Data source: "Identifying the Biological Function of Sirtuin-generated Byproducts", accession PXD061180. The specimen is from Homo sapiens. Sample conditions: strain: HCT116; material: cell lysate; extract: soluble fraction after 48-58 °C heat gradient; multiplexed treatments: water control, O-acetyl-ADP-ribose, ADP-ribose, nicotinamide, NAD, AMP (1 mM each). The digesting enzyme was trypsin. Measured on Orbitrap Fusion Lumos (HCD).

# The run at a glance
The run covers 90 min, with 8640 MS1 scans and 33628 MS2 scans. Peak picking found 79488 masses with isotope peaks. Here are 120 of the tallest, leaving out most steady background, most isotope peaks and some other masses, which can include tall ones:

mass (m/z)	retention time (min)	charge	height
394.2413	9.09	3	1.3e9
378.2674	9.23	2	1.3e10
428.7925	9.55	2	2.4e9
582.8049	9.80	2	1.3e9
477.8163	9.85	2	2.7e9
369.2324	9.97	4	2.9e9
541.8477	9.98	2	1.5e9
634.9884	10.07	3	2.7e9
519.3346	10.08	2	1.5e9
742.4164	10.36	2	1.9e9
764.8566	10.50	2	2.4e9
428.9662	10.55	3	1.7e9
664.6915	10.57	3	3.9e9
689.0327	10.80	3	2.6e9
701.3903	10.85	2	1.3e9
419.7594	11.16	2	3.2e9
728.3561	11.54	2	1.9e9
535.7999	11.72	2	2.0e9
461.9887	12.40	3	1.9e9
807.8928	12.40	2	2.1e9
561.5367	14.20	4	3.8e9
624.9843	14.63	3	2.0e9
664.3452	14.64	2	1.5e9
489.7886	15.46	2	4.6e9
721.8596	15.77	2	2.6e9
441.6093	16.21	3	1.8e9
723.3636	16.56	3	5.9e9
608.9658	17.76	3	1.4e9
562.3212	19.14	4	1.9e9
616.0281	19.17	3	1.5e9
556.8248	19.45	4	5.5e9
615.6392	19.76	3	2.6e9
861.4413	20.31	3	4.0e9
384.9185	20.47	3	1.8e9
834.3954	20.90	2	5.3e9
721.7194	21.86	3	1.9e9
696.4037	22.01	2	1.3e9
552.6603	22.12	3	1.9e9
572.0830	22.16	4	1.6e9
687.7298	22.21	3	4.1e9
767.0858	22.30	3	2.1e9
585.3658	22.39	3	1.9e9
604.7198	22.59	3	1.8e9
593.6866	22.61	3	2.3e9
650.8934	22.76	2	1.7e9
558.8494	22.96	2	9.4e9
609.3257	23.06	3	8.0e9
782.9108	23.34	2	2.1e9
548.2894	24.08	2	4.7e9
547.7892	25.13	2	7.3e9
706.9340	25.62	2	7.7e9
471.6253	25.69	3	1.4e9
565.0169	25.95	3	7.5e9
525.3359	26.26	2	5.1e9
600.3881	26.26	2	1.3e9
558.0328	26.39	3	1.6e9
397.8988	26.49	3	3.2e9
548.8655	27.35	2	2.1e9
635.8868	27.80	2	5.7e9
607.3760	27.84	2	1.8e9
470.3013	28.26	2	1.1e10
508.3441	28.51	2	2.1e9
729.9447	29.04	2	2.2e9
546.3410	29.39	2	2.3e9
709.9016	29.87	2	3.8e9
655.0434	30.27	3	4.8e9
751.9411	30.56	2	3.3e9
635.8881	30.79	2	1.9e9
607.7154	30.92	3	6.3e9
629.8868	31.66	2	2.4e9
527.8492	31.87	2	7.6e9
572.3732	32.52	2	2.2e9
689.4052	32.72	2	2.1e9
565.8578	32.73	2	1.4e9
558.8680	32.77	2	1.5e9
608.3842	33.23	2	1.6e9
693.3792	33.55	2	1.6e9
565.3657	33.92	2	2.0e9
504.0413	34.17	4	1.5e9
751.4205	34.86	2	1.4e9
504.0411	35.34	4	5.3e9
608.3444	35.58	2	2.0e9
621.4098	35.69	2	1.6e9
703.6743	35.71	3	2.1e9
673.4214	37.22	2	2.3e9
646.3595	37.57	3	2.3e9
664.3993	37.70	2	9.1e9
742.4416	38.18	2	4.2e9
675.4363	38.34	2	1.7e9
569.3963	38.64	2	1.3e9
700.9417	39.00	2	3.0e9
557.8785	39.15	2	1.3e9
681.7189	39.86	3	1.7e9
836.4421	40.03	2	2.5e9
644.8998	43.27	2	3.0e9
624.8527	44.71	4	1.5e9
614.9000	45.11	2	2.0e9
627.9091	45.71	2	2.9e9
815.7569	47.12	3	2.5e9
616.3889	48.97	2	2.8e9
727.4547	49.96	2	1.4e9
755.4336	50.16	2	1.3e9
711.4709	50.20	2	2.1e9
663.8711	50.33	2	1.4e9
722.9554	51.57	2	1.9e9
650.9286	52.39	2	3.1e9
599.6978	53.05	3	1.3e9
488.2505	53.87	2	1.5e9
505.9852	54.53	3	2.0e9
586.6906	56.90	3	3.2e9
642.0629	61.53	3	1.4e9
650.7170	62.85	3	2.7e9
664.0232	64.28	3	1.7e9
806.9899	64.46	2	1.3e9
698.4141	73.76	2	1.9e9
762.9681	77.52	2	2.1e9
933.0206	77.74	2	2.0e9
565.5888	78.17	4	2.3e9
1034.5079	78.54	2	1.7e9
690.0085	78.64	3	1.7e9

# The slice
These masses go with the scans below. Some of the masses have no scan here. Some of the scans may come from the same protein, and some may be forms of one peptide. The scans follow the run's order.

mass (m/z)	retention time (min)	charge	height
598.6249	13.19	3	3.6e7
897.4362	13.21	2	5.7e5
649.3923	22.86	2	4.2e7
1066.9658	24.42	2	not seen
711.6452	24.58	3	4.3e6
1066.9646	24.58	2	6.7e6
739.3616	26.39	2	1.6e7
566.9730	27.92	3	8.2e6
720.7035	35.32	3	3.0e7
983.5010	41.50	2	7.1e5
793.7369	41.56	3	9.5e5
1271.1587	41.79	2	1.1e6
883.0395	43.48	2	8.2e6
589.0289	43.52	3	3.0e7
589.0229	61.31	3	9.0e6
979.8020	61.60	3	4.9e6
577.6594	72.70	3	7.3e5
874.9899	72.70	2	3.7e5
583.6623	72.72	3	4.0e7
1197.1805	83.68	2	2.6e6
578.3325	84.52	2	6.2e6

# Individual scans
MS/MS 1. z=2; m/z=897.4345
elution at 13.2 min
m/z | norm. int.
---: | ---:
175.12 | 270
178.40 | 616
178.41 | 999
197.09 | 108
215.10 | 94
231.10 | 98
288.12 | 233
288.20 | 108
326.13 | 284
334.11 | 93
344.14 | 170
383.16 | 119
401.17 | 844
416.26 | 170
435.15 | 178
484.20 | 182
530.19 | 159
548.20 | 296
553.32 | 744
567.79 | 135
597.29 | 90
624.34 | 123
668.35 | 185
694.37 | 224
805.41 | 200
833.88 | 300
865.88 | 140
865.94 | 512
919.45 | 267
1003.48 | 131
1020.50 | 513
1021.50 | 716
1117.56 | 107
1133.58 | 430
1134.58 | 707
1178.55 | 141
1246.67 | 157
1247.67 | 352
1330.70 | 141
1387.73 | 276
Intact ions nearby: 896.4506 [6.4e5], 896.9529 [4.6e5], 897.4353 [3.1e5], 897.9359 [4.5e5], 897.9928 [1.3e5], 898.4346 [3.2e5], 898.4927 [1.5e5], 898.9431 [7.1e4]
Labelled peaks: 175.12 y1 | 288.20 y2 | 416.26 y3 | 553.32 y4 | 668.35 y5 | 805.41 y6 | 919.45 y7 | 1020.50 y8 | 1133.58 y9 | 1246.67 y10 | 215.10 b2 | 344.14 b3 | 401.17 b4 | 548.20 b5 | 1003.48 y8-NH3 | 197.09 b2-H2O | 326.13 b3-H2O | 383.16 b4-H2O | 484.20 b5-CH4SO | 530.19 b5-H2O | 597.29 b6-CH4SO | 231.10 TE internal | 288.12 TEG internal | 334.11 EGM[+15.9949] internal | 435.15 TEGM[+15.9949] internal
Proposed peptide: [+42.0106]-ATEGM[+15.9949]ILTNHDHQIR, probability 99%

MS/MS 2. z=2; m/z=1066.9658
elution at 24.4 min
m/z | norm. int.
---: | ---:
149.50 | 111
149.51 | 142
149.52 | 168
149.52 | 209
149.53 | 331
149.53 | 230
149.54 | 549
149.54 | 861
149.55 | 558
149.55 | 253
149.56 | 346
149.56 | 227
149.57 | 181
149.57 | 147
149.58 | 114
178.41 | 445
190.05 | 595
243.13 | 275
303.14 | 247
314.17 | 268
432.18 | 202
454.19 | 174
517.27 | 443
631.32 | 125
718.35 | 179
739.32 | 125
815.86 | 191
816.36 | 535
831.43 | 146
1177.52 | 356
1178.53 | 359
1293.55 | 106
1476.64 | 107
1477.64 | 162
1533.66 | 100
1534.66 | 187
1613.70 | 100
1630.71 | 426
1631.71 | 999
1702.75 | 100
Labelled peaks: 517.27 y5 | 631.32 y6 | 718.35 y7 | 831.43 y8 | 1177.52 y11 | 1476.64 y14 | 1533.66 y15 | 1630.71 y16 | 815.86 y16(2+) | 190.05 b1 | 303.14 b2 | 432.18 b3 | 1613.70 y16-NH3 | 314.17 LEA internal | 454.19 PGPSD internal | 1178.53 y11 13C | 1477.64 y14 13C
Proposed peptide: [+42.0106]-M[+15.9949]LEAPGPSDGC[+57.0215]ELSNPSASR, probability 99%

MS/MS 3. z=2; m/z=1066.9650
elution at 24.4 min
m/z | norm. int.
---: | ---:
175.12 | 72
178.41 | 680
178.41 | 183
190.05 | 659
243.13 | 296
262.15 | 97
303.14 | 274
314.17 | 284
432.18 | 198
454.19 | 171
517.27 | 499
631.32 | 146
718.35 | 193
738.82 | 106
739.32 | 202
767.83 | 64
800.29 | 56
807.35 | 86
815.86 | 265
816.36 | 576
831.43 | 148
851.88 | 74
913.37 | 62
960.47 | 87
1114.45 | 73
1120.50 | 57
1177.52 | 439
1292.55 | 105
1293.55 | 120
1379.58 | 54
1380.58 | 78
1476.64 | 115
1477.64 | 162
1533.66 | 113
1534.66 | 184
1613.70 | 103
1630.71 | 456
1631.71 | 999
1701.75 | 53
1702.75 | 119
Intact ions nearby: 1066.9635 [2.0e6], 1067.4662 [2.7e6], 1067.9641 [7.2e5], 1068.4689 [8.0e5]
The same precursor as scan 2 and at about the same time. The peaks in common include scan 2's y6, y7, y8, y11, y14, y15, y16 and y16(2+).
Labelled peaks: 175.12 y1 | 262.15 y2 | 517.27 y5 | 631.32 y6 | 718.35 y7 | 831.43 y8 | 960.47 y9 | 1120.50 y10 | 1177.52 y11 | 1292.55 y12 | 1379.58 y13 | 1476.64 y14 | 738.82 y14(2+) | 1533.66 y15 | 1630.71 y16 | 815.86 y16(2+) | 1701.75 y17 | 190.05 b1 | 303.14 b2 | 432.18 b3 | 243.13 LE internal | 314.17 LEA internal | 454.19 PGPSD internal | 1293.55 y12 13C | 1380.58 y13 13C | 1477.64 y14 13C | 1534.66 y15 13C
Proposed peptide: [+42.0106]-M[+15.9949]LEAPGPSDGC[+57.0215]ELSNPSASR, probability 99%

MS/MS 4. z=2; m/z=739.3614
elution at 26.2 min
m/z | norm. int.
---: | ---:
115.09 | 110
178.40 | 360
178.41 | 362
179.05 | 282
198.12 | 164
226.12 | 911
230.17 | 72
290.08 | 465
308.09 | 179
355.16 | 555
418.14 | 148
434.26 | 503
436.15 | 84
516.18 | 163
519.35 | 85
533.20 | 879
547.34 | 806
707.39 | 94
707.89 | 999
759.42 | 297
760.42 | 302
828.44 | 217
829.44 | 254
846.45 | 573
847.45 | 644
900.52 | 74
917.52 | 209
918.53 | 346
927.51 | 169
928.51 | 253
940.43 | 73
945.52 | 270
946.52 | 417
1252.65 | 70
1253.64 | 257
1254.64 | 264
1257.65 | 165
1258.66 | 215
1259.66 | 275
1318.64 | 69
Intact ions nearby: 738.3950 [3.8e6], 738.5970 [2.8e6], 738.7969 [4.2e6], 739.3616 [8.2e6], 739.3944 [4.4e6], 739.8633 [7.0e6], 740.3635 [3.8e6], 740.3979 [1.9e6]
Labelled peaks: 179.05 y1 | 308.09 y2 | 436.15 y3 | 533.20 y4 | 434.26 b1 | 547.34 b2 | 759.42 b4 | 846.45 b5 | 945.52 b6 | 290.08 y2-H2O | 418.14 y3-H2O | 516.18 y4-NH3 | 828.44 b5-H2O | 927.51 b6-H2O | 519.35 a2 | 917.52 a6 | 198.12 PQ-CO internal | 226.12 PQ internal | 355.16 PQE internal
Proposed peptide: [+304.2071]-ELPDSVPQEC[+57.0215], probability 99%

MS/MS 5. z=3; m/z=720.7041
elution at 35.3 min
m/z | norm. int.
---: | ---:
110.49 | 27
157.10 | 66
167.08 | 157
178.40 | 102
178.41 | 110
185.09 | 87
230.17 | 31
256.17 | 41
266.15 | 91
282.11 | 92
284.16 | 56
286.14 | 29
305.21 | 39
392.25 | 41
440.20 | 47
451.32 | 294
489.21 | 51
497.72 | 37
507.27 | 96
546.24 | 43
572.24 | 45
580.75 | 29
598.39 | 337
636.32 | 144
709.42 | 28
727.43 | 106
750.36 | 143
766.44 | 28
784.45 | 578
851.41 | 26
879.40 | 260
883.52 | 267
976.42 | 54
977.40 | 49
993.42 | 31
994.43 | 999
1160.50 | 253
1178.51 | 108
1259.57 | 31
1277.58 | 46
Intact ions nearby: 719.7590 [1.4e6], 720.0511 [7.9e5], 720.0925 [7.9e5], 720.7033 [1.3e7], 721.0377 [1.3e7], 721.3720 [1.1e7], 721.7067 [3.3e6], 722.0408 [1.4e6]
Labelled peaks: 451.32 y1 | 598.39 y2 | 727.43 y3 | 784.45 y4 | 883.52 y5 | 392.25 b1 | 507.27 b2 | 636.32 b3 | 750.36 b4 | 879.40 b5 | 994.43 b6 | 1178.51 b8 | 1277.58 b9 | 709.42 y3-H2O | 766.44 y4-H2O | 976.42 b6-H2O | 977.40 b6-NH3 | 1160.50 b8-H2O | 1259.57 b9-H2O | 851.41 a5 | 157.10 VG internal | 167.08 PS-H2O internal | 185.09 PS internal | 256.17 VVG internal | 266.15 PSV-H2O internal | 284.16 PSV internal | 286.14 VGE internal | 305.21 cleaved tag
Proposed peptide: [+304.2071]-SDENEDPSVVGEFK[+304.2071], probability 99%

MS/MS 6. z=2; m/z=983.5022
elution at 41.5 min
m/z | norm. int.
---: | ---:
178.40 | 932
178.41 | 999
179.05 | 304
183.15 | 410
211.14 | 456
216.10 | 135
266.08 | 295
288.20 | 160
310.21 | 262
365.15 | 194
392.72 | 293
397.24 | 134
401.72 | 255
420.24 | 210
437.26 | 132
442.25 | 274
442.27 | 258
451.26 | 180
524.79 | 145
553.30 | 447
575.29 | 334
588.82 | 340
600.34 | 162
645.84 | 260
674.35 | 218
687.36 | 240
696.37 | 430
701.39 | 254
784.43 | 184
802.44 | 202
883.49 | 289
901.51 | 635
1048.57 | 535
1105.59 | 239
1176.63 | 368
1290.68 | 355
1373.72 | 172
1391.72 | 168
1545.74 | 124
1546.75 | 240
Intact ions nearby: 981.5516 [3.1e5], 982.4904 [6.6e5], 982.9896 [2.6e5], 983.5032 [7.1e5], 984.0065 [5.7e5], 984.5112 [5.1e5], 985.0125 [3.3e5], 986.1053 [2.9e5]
Labelled peaks: 179.05 y1 | 266.08 y2 | 365.15 y3 | 575.29 y5 | 442.27 b1 | 600.34 b3 | 701.39 b4 | 802.44 b5 | 901.51 b6 | 1048.57 b7 | 1105.59 b8 | 553.30 b8(2+) | 1176.63 b9 | 588.82 b9(2+) | 1290.68 b10 | 645.84 b10(2+) | 1391.72 b11 | 696.37 b11(2+) | 784.43 b5-H2O | 883.49 b6-H2O | 1373.72 b11-H2O | 687.36 b11-H2O(2+) | 183.15 PI-CO internal | 211.14 PI internal | 216.10 NT internal | 310.21 PIV internal | 397.24 PIVS internal
Proposed peptide: [+304.2071]-HSATTVFGANTPIVSC[+57.0215], probability 99%

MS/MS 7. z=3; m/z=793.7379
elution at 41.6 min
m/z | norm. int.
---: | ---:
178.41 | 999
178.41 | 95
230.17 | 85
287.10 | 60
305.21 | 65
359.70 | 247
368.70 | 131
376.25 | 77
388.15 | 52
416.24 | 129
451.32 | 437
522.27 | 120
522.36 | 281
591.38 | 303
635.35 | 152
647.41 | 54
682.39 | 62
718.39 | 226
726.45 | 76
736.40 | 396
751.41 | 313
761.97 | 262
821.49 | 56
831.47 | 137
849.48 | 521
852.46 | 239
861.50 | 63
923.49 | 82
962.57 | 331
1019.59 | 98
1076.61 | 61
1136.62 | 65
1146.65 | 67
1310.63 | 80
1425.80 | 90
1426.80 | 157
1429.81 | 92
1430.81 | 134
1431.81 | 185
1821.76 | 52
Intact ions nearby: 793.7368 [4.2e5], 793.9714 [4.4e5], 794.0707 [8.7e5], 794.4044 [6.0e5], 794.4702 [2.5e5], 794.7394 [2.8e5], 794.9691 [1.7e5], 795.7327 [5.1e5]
Labelled peaks: none made
Proposed peptide: no confident match

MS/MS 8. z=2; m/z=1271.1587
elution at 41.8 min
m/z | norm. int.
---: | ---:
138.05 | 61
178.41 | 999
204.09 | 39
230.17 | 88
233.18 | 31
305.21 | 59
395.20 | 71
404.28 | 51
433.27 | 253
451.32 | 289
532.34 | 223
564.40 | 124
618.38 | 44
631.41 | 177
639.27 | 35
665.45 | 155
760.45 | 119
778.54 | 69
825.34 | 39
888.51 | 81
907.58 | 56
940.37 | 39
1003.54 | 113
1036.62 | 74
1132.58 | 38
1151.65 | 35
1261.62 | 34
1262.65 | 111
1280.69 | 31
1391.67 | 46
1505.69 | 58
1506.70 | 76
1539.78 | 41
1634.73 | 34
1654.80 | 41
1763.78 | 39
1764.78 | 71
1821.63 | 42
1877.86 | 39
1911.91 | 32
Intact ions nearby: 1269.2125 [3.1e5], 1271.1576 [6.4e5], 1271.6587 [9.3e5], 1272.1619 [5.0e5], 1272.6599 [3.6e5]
Labelled peaks: 451.32 y1 | 564.40 y2 | 665.45 y3 | 778.54 y4 | 907.58 y5 | 1036.62 y6 | 1151.65 y7 | 1280.69 y8 | 433.27 b1 | 532.34 b2 | 631.41 b3 | 760.45 b4 | 888.51 b5 | 1003.54 b6 | 1132.58 b7 | 1261.62 b8 | 1505.69 b10 | 1634.73 b11 | 1763.78 b12 | 1262.65 p-NH3(2+) | 305.21 cleaved tag | 1506.70 b10 13C | 1764.78 b12 13C
Proposed peptide: [+304.2071]-QVVEQDEEEDEELTLK[+304.2071], probability 99%

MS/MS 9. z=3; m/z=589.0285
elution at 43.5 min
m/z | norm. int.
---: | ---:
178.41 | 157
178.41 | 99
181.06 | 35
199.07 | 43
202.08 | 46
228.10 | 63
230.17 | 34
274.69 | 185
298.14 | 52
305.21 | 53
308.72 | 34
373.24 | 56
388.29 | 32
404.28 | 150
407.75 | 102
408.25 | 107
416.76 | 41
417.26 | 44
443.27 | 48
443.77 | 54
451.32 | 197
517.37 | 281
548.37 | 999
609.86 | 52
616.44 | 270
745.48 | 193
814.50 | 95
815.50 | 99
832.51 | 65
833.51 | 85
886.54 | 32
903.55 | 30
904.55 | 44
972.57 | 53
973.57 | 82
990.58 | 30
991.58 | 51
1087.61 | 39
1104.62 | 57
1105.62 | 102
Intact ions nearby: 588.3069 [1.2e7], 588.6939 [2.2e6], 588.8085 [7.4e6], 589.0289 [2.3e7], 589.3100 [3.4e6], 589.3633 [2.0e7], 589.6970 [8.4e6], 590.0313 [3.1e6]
Labelled peaks: 451.32 y1 | 548.37 y2 | 274.69 y2(2+) | 404.28 b1 | 517.37 b2 | 616.44 b3 | 745.48 b4 | 832.51 b5 | 903.55 b6 | 990.58 b7 | 1104.62 b8 | 814.50 b5-H2O | 972.57 b7-H2O | 202.08 SN internal | 305.21 cleaved tag | 815.50 b5-H2O 13C
Proposed peptide: [+304.2071]-VIVESASNIPK[+304.2071], probability 99%

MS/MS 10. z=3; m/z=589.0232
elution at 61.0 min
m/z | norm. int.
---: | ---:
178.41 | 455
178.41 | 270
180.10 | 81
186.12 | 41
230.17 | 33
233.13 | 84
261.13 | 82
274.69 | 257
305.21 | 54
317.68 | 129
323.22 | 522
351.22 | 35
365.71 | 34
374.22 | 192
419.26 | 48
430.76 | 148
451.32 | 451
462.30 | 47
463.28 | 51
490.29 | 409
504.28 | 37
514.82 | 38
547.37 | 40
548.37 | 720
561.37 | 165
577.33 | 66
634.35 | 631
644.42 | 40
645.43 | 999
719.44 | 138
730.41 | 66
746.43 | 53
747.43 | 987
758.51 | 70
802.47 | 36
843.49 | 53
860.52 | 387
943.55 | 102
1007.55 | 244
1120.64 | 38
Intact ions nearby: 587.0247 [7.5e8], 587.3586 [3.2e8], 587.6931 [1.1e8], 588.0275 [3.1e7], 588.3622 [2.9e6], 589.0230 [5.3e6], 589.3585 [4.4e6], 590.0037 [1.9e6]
Labelled peaks: 451.32 y1 | 548.37 y2 | 274.69 y2(2+) | 645.43 y3 | 323.22 y3(2+) | 758.51 y4 | 463.28 b2 | 577.33 b3 | 634.35 b4 | 747.43 b5 | 860.52 b6 | 1007.55 b7 | 1120.64 b8 | 730.41 b5-NH3 | 843.49 b6-NH3 | 943.55 b7-CH4SO | 719.44 a5 | 233.13 LM[+15.9949]-CO internal | 261.13 LM[+15.9949] internal | 305.21 cleaved tag
Proposed peptide: [+304.2071]-SANGLLM[+15.9949]LPPK[+304.2071], probability 99%

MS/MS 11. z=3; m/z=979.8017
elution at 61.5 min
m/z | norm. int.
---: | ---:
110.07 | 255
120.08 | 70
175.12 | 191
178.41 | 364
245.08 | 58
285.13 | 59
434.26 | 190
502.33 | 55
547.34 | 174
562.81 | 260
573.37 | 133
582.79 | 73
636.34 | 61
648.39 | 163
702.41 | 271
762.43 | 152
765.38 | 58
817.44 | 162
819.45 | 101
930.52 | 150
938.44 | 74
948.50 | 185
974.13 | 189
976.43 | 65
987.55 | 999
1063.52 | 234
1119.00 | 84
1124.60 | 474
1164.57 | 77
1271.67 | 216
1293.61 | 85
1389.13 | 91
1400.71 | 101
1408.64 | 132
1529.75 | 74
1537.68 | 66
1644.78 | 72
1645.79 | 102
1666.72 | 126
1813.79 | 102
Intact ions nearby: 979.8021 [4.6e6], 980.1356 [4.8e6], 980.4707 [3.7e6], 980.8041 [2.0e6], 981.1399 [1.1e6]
Labelled peaks: 175.12 y1 | 502.33 y4 | 573.37 y5 | 702.41 y6 | 817.44 y7 | 930.52 y8 | 987.55 y9 | 1124.60 y10 | 562.81 y10(2+) | 1271.67 y11 | 636.34 y11(2+) | 1400.71 y12 | 1529.75 y13 | 765.38 y13(2+) | 1644.78 y14 | 434.26 b1 | 547.34 b2 | 648.39 b3 | 762.43 b4 | 819.45 b5 | 948.50 b6 | 1063.52 b7 | 1164.57 b8 | 1293.61 b9 | 1408.64 b10 | 1537.68 b11 | 1666.72 b12 | 1813.79 b13 | 974.13 p-NH3(3+) | 245.08 ED internal | 285.13 FH internal | 110.07 H immonium | 120.08 F immonium | 1645.79 y14 13C
Proposed peptide: [+304.2071]-ELTNGEDTEDEEFHGLDEATLLR, probability 99%

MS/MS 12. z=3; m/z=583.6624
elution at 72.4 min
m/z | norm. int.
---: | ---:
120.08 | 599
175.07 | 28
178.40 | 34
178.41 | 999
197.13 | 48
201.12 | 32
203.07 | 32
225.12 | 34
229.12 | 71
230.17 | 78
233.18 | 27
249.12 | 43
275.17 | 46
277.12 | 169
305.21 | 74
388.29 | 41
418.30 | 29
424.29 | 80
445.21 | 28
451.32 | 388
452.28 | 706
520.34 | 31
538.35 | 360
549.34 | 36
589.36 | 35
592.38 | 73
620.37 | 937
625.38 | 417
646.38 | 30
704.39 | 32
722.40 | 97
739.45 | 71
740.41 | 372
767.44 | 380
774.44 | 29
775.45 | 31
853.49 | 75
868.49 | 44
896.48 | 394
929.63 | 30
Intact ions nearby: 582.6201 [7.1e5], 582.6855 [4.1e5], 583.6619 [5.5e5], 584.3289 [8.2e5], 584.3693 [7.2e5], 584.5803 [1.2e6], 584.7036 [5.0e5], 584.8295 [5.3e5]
Labelled peaks: 451.32 y1 | 538.35 y2 | 625.38 y3 | 740.41 y4 | 853.49 y5 | 452.28 b1 | 549.34 b2 | 620.37 b3 | 767.44 b4 | 896.48 b5 | 520.34 y2-H2O | 722.40 y4-H2O | 424.29 a1 | 592.38 a3 | 739.45 a4 | 868.49 a5 | 175.07 SS internal | 201.12 LD-CO internal | 203.07 DS internal | 229.12 LD internal | 249.12 FE-CO internal | 277.12 FE internal | 445.21 PAFE internal | 120.08 F immonium | 305.21 cleaved tag
Proposed peptide: [+304.2071]-FPAFELDSSK[+304.2071], probability 99%

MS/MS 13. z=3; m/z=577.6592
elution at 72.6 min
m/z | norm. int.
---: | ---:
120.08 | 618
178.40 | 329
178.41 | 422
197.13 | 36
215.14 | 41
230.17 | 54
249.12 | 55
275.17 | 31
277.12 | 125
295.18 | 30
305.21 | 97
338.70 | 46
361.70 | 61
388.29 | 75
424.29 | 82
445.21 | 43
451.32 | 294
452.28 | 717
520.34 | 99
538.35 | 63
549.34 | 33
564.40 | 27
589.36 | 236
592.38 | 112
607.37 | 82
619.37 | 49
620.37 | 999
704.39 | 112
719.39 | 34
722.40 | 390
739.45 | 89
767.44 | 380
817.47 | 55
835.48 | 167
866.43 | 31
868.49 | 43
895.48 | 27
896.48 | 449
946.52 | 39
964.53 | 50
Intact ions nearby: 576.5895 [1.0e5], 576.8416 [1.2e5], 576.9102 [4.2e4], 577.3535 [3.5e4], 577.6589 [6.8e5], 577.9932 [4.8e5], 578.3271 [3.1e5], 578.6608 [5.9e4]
Compared with scan 12, the neutral mass is about 18.01 Da lighter. The peaks in common include scan 12's b1, b2, b3, b4, b5, y1 and y2. Shifted by that mass: scan 12's y3 to 607.37, y4 to 722.40, y5 to 835.48.
Labelled peaks: 451.32 y1 | 538.35 y2 | 607.37 y3 | 722.40 y4 | 361.70 y4(2+) | 835.48 y5 | 964.53 y6 | 452.28 b1 | 549.34 b2 | 620.37 b3 | 767.44 b4 | 896.48 b5 | 520.34 y2-H2O | 589.36 y3-H2O | 295.18 y3-H2O(2+) | 704.39 y4-H2O | 817.47 y5-H2O | 946.52 y6-H2O | 424.29 a1 | 592.38 a3 | 739.45 a4 | 868.49 a5 | 249.12 FE-CO internal | 277.12 FE internal | 445.21 PAFE internal | 120.08 F immonium | 305.21 cleaved tag
Proposed peptide: [+304.2071]-FPAFELDS[-18.0106]SK[+304.2071], probability 75%; alternatively [+304.2071]-FPAFELDSS[-18.0106]K[+304.2071], probability 15%
Positional isomers that this scan does not fully resolve.

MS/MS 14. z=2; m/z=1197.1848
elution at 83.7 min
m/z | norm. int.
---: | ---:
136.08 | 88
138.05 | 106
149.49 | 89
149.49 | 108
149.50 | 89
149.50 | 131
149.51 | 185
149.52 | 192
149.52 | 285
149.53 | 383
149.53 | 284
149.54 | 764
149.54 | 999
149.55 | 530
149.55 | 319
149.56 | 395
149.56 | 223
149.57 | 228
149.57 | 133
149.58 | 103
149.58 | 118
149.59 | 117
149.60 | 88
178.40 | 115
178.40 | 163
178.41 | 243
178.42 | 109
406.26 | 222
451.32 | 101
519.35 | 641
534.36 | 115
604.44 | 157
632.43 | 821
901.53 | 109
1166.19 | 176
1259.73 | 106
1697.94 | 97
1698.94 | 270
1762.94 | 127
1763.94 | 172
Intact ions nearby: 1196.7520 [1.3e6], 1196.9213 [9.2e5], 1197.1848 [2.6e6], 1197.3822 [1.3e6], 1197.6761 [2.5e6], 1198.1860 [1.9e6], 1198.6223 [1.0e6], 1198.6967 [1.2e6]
Labelled peaks: 451.32 y1 | 406.26 b1 | 519.35 b2 | 632.43 b3 | 901.53 b6 | 534.36 y2-CH4SO | 1697.94 y15-CH4SO | 604.44 a3
Proposed peptide: [+304.2071]-TLIPGDGIGPEISAAVM[+15.9949]K[+304.2071], probability 65%

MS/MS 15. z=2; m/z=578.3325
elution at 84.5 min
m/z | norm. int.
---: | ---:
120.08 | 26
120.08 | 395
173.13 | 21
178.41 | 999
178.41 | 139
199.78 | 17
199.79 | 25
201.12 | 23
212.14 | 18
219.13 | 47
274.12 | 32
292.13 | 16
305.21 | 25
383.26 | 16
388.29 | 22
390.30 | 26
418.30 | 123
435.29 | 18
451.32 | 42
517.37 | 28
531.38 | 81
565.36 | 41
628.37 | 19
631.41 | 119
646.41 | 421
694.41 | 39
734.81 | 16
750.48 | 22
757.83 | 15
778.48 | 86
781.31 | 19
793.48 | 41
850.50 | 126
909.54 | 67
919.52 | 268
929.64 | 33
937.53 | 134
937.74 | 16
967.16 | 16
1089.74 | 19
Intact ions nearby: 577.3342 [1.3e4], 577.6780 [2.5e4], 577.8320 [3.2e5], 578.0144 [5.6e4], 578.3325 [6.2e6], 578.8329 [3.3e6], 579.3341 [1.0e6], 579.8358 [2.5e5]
Labelled peaks: 219.13 y2 | 418.30 b1 | 531.38 b2 | 646.41 b3 | 793.48 b4 | 850.50 b5 | 937.53 b6 | 201.12 y2-H2O | 919.52 b6-H2O | 390.30 a1 | 909.54 a6 | 274.12 FGS-H2O internal | 292.13 FGS internal | 120.08 F immonium | 305.21 cleaved tag
Proposed peptide: [+304.2071]-LLDFGSLS, probability 99%

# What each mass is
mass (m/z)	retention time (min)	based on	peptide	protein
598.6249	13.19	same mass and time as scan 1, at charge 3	[+42.0106]-ATEGM[+15.9949]ILTNHDHQIR	GPHN
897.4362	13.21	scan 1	[+42.0106]-ATEGM[+15.9949]ILTNHDHQIR	GPHN
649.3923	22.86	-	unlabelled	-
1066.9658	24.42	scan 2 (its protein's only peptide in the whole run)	[+42.0106]-M[+15.9949]LEAPGPSDGC[+57.0215]ELSNPSASR	DUSP12 (rests on one peptide)
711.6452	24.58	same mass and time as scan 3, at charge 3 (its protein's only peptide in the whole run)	[+42.0106]-M[+15.9949]LEAPGPSDGC[+57.0215]ELSNPSASR	DUSP12 (rests on one peptide)
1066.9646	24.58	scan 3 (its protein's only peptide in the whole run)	[+42.0106]-M[+15.9949]LEAPGPSDGC[+57.0215]ELSNPSASR	DUSP12 (rests on one peptide)
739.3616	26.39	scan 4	[+304.2071]-ELPDSVPQEC[+57.0215]	MYOF
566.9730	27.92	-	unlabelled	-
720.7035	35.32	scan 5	[+304.2071]-SDENEDPSVVGEFK[+304.2071]	MYOF
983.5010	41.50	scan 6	[+304.2071]-HSATTVFGANTPIVSC[+57.0215]	MYOF
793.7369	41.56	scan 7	unlabelled	-
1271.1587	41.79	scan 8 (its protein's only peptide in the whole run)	[+304.2071]-QVVEQDEEEDEELTLK[+304.2071]	PSEN1 (rests on one peptide)
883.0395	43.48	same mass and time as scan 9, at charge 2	[+304.2071]-VIVESASNIPK[+304.2071]	MYOF
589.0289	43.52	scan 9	[+304.2071]-VIVESASNIPK[+304.2071]	MYOF
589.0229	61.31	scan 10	[+304.2071]-SANGLLM[+15.9949]LPPK[+304.2071]	GPHN
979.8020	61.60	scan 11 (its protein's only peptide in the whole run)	[+304.2071]-ELTNGEDTEDEEFHGLDEATLLR	VPS25 (rests on one peptide)
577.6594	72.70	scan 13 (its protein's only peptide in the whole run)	[+304.2071]-FPAFELDS[-18.0106]SK[+304.2071] (site uncertain)	LANCL2 (rests on one peptide)
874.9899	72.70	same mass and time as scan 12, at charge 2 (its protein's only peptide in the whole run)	[+304.2071]-FPAFELDSSK[+304.2071]	LANCL2 (rests on one peptide)
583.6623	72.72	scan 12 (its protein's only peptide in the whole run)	[+304.2071]-FPAFELDSSK[+304.2071]	LANCL2 (rests on one peptide)
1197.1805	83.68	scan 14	[+304.2071]-TLIPGDGIGPEISAAVM[+15.9949]K[+304.2071] (uncertain)	IDH3A, if the peptide is right
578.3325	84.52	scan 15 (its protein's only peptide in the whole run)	[+304.2071]-LLDFGSLS	RPS17 (rests on one peptide)

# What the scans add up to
- Scans 1 and 10: 2 peptides of Gephyrin (GPHN, Q9NQX3). These scans cover residues 2-16 and 705-715 of its 736 residues.
- Scans 4, 5, 6 and 9: 4 peptides of Myoferlin (MYOF, Q9NZM1). These scans cover residues 4-14, 1116-1131, 1508-1521 and 1544-1553 of its 2061 residues.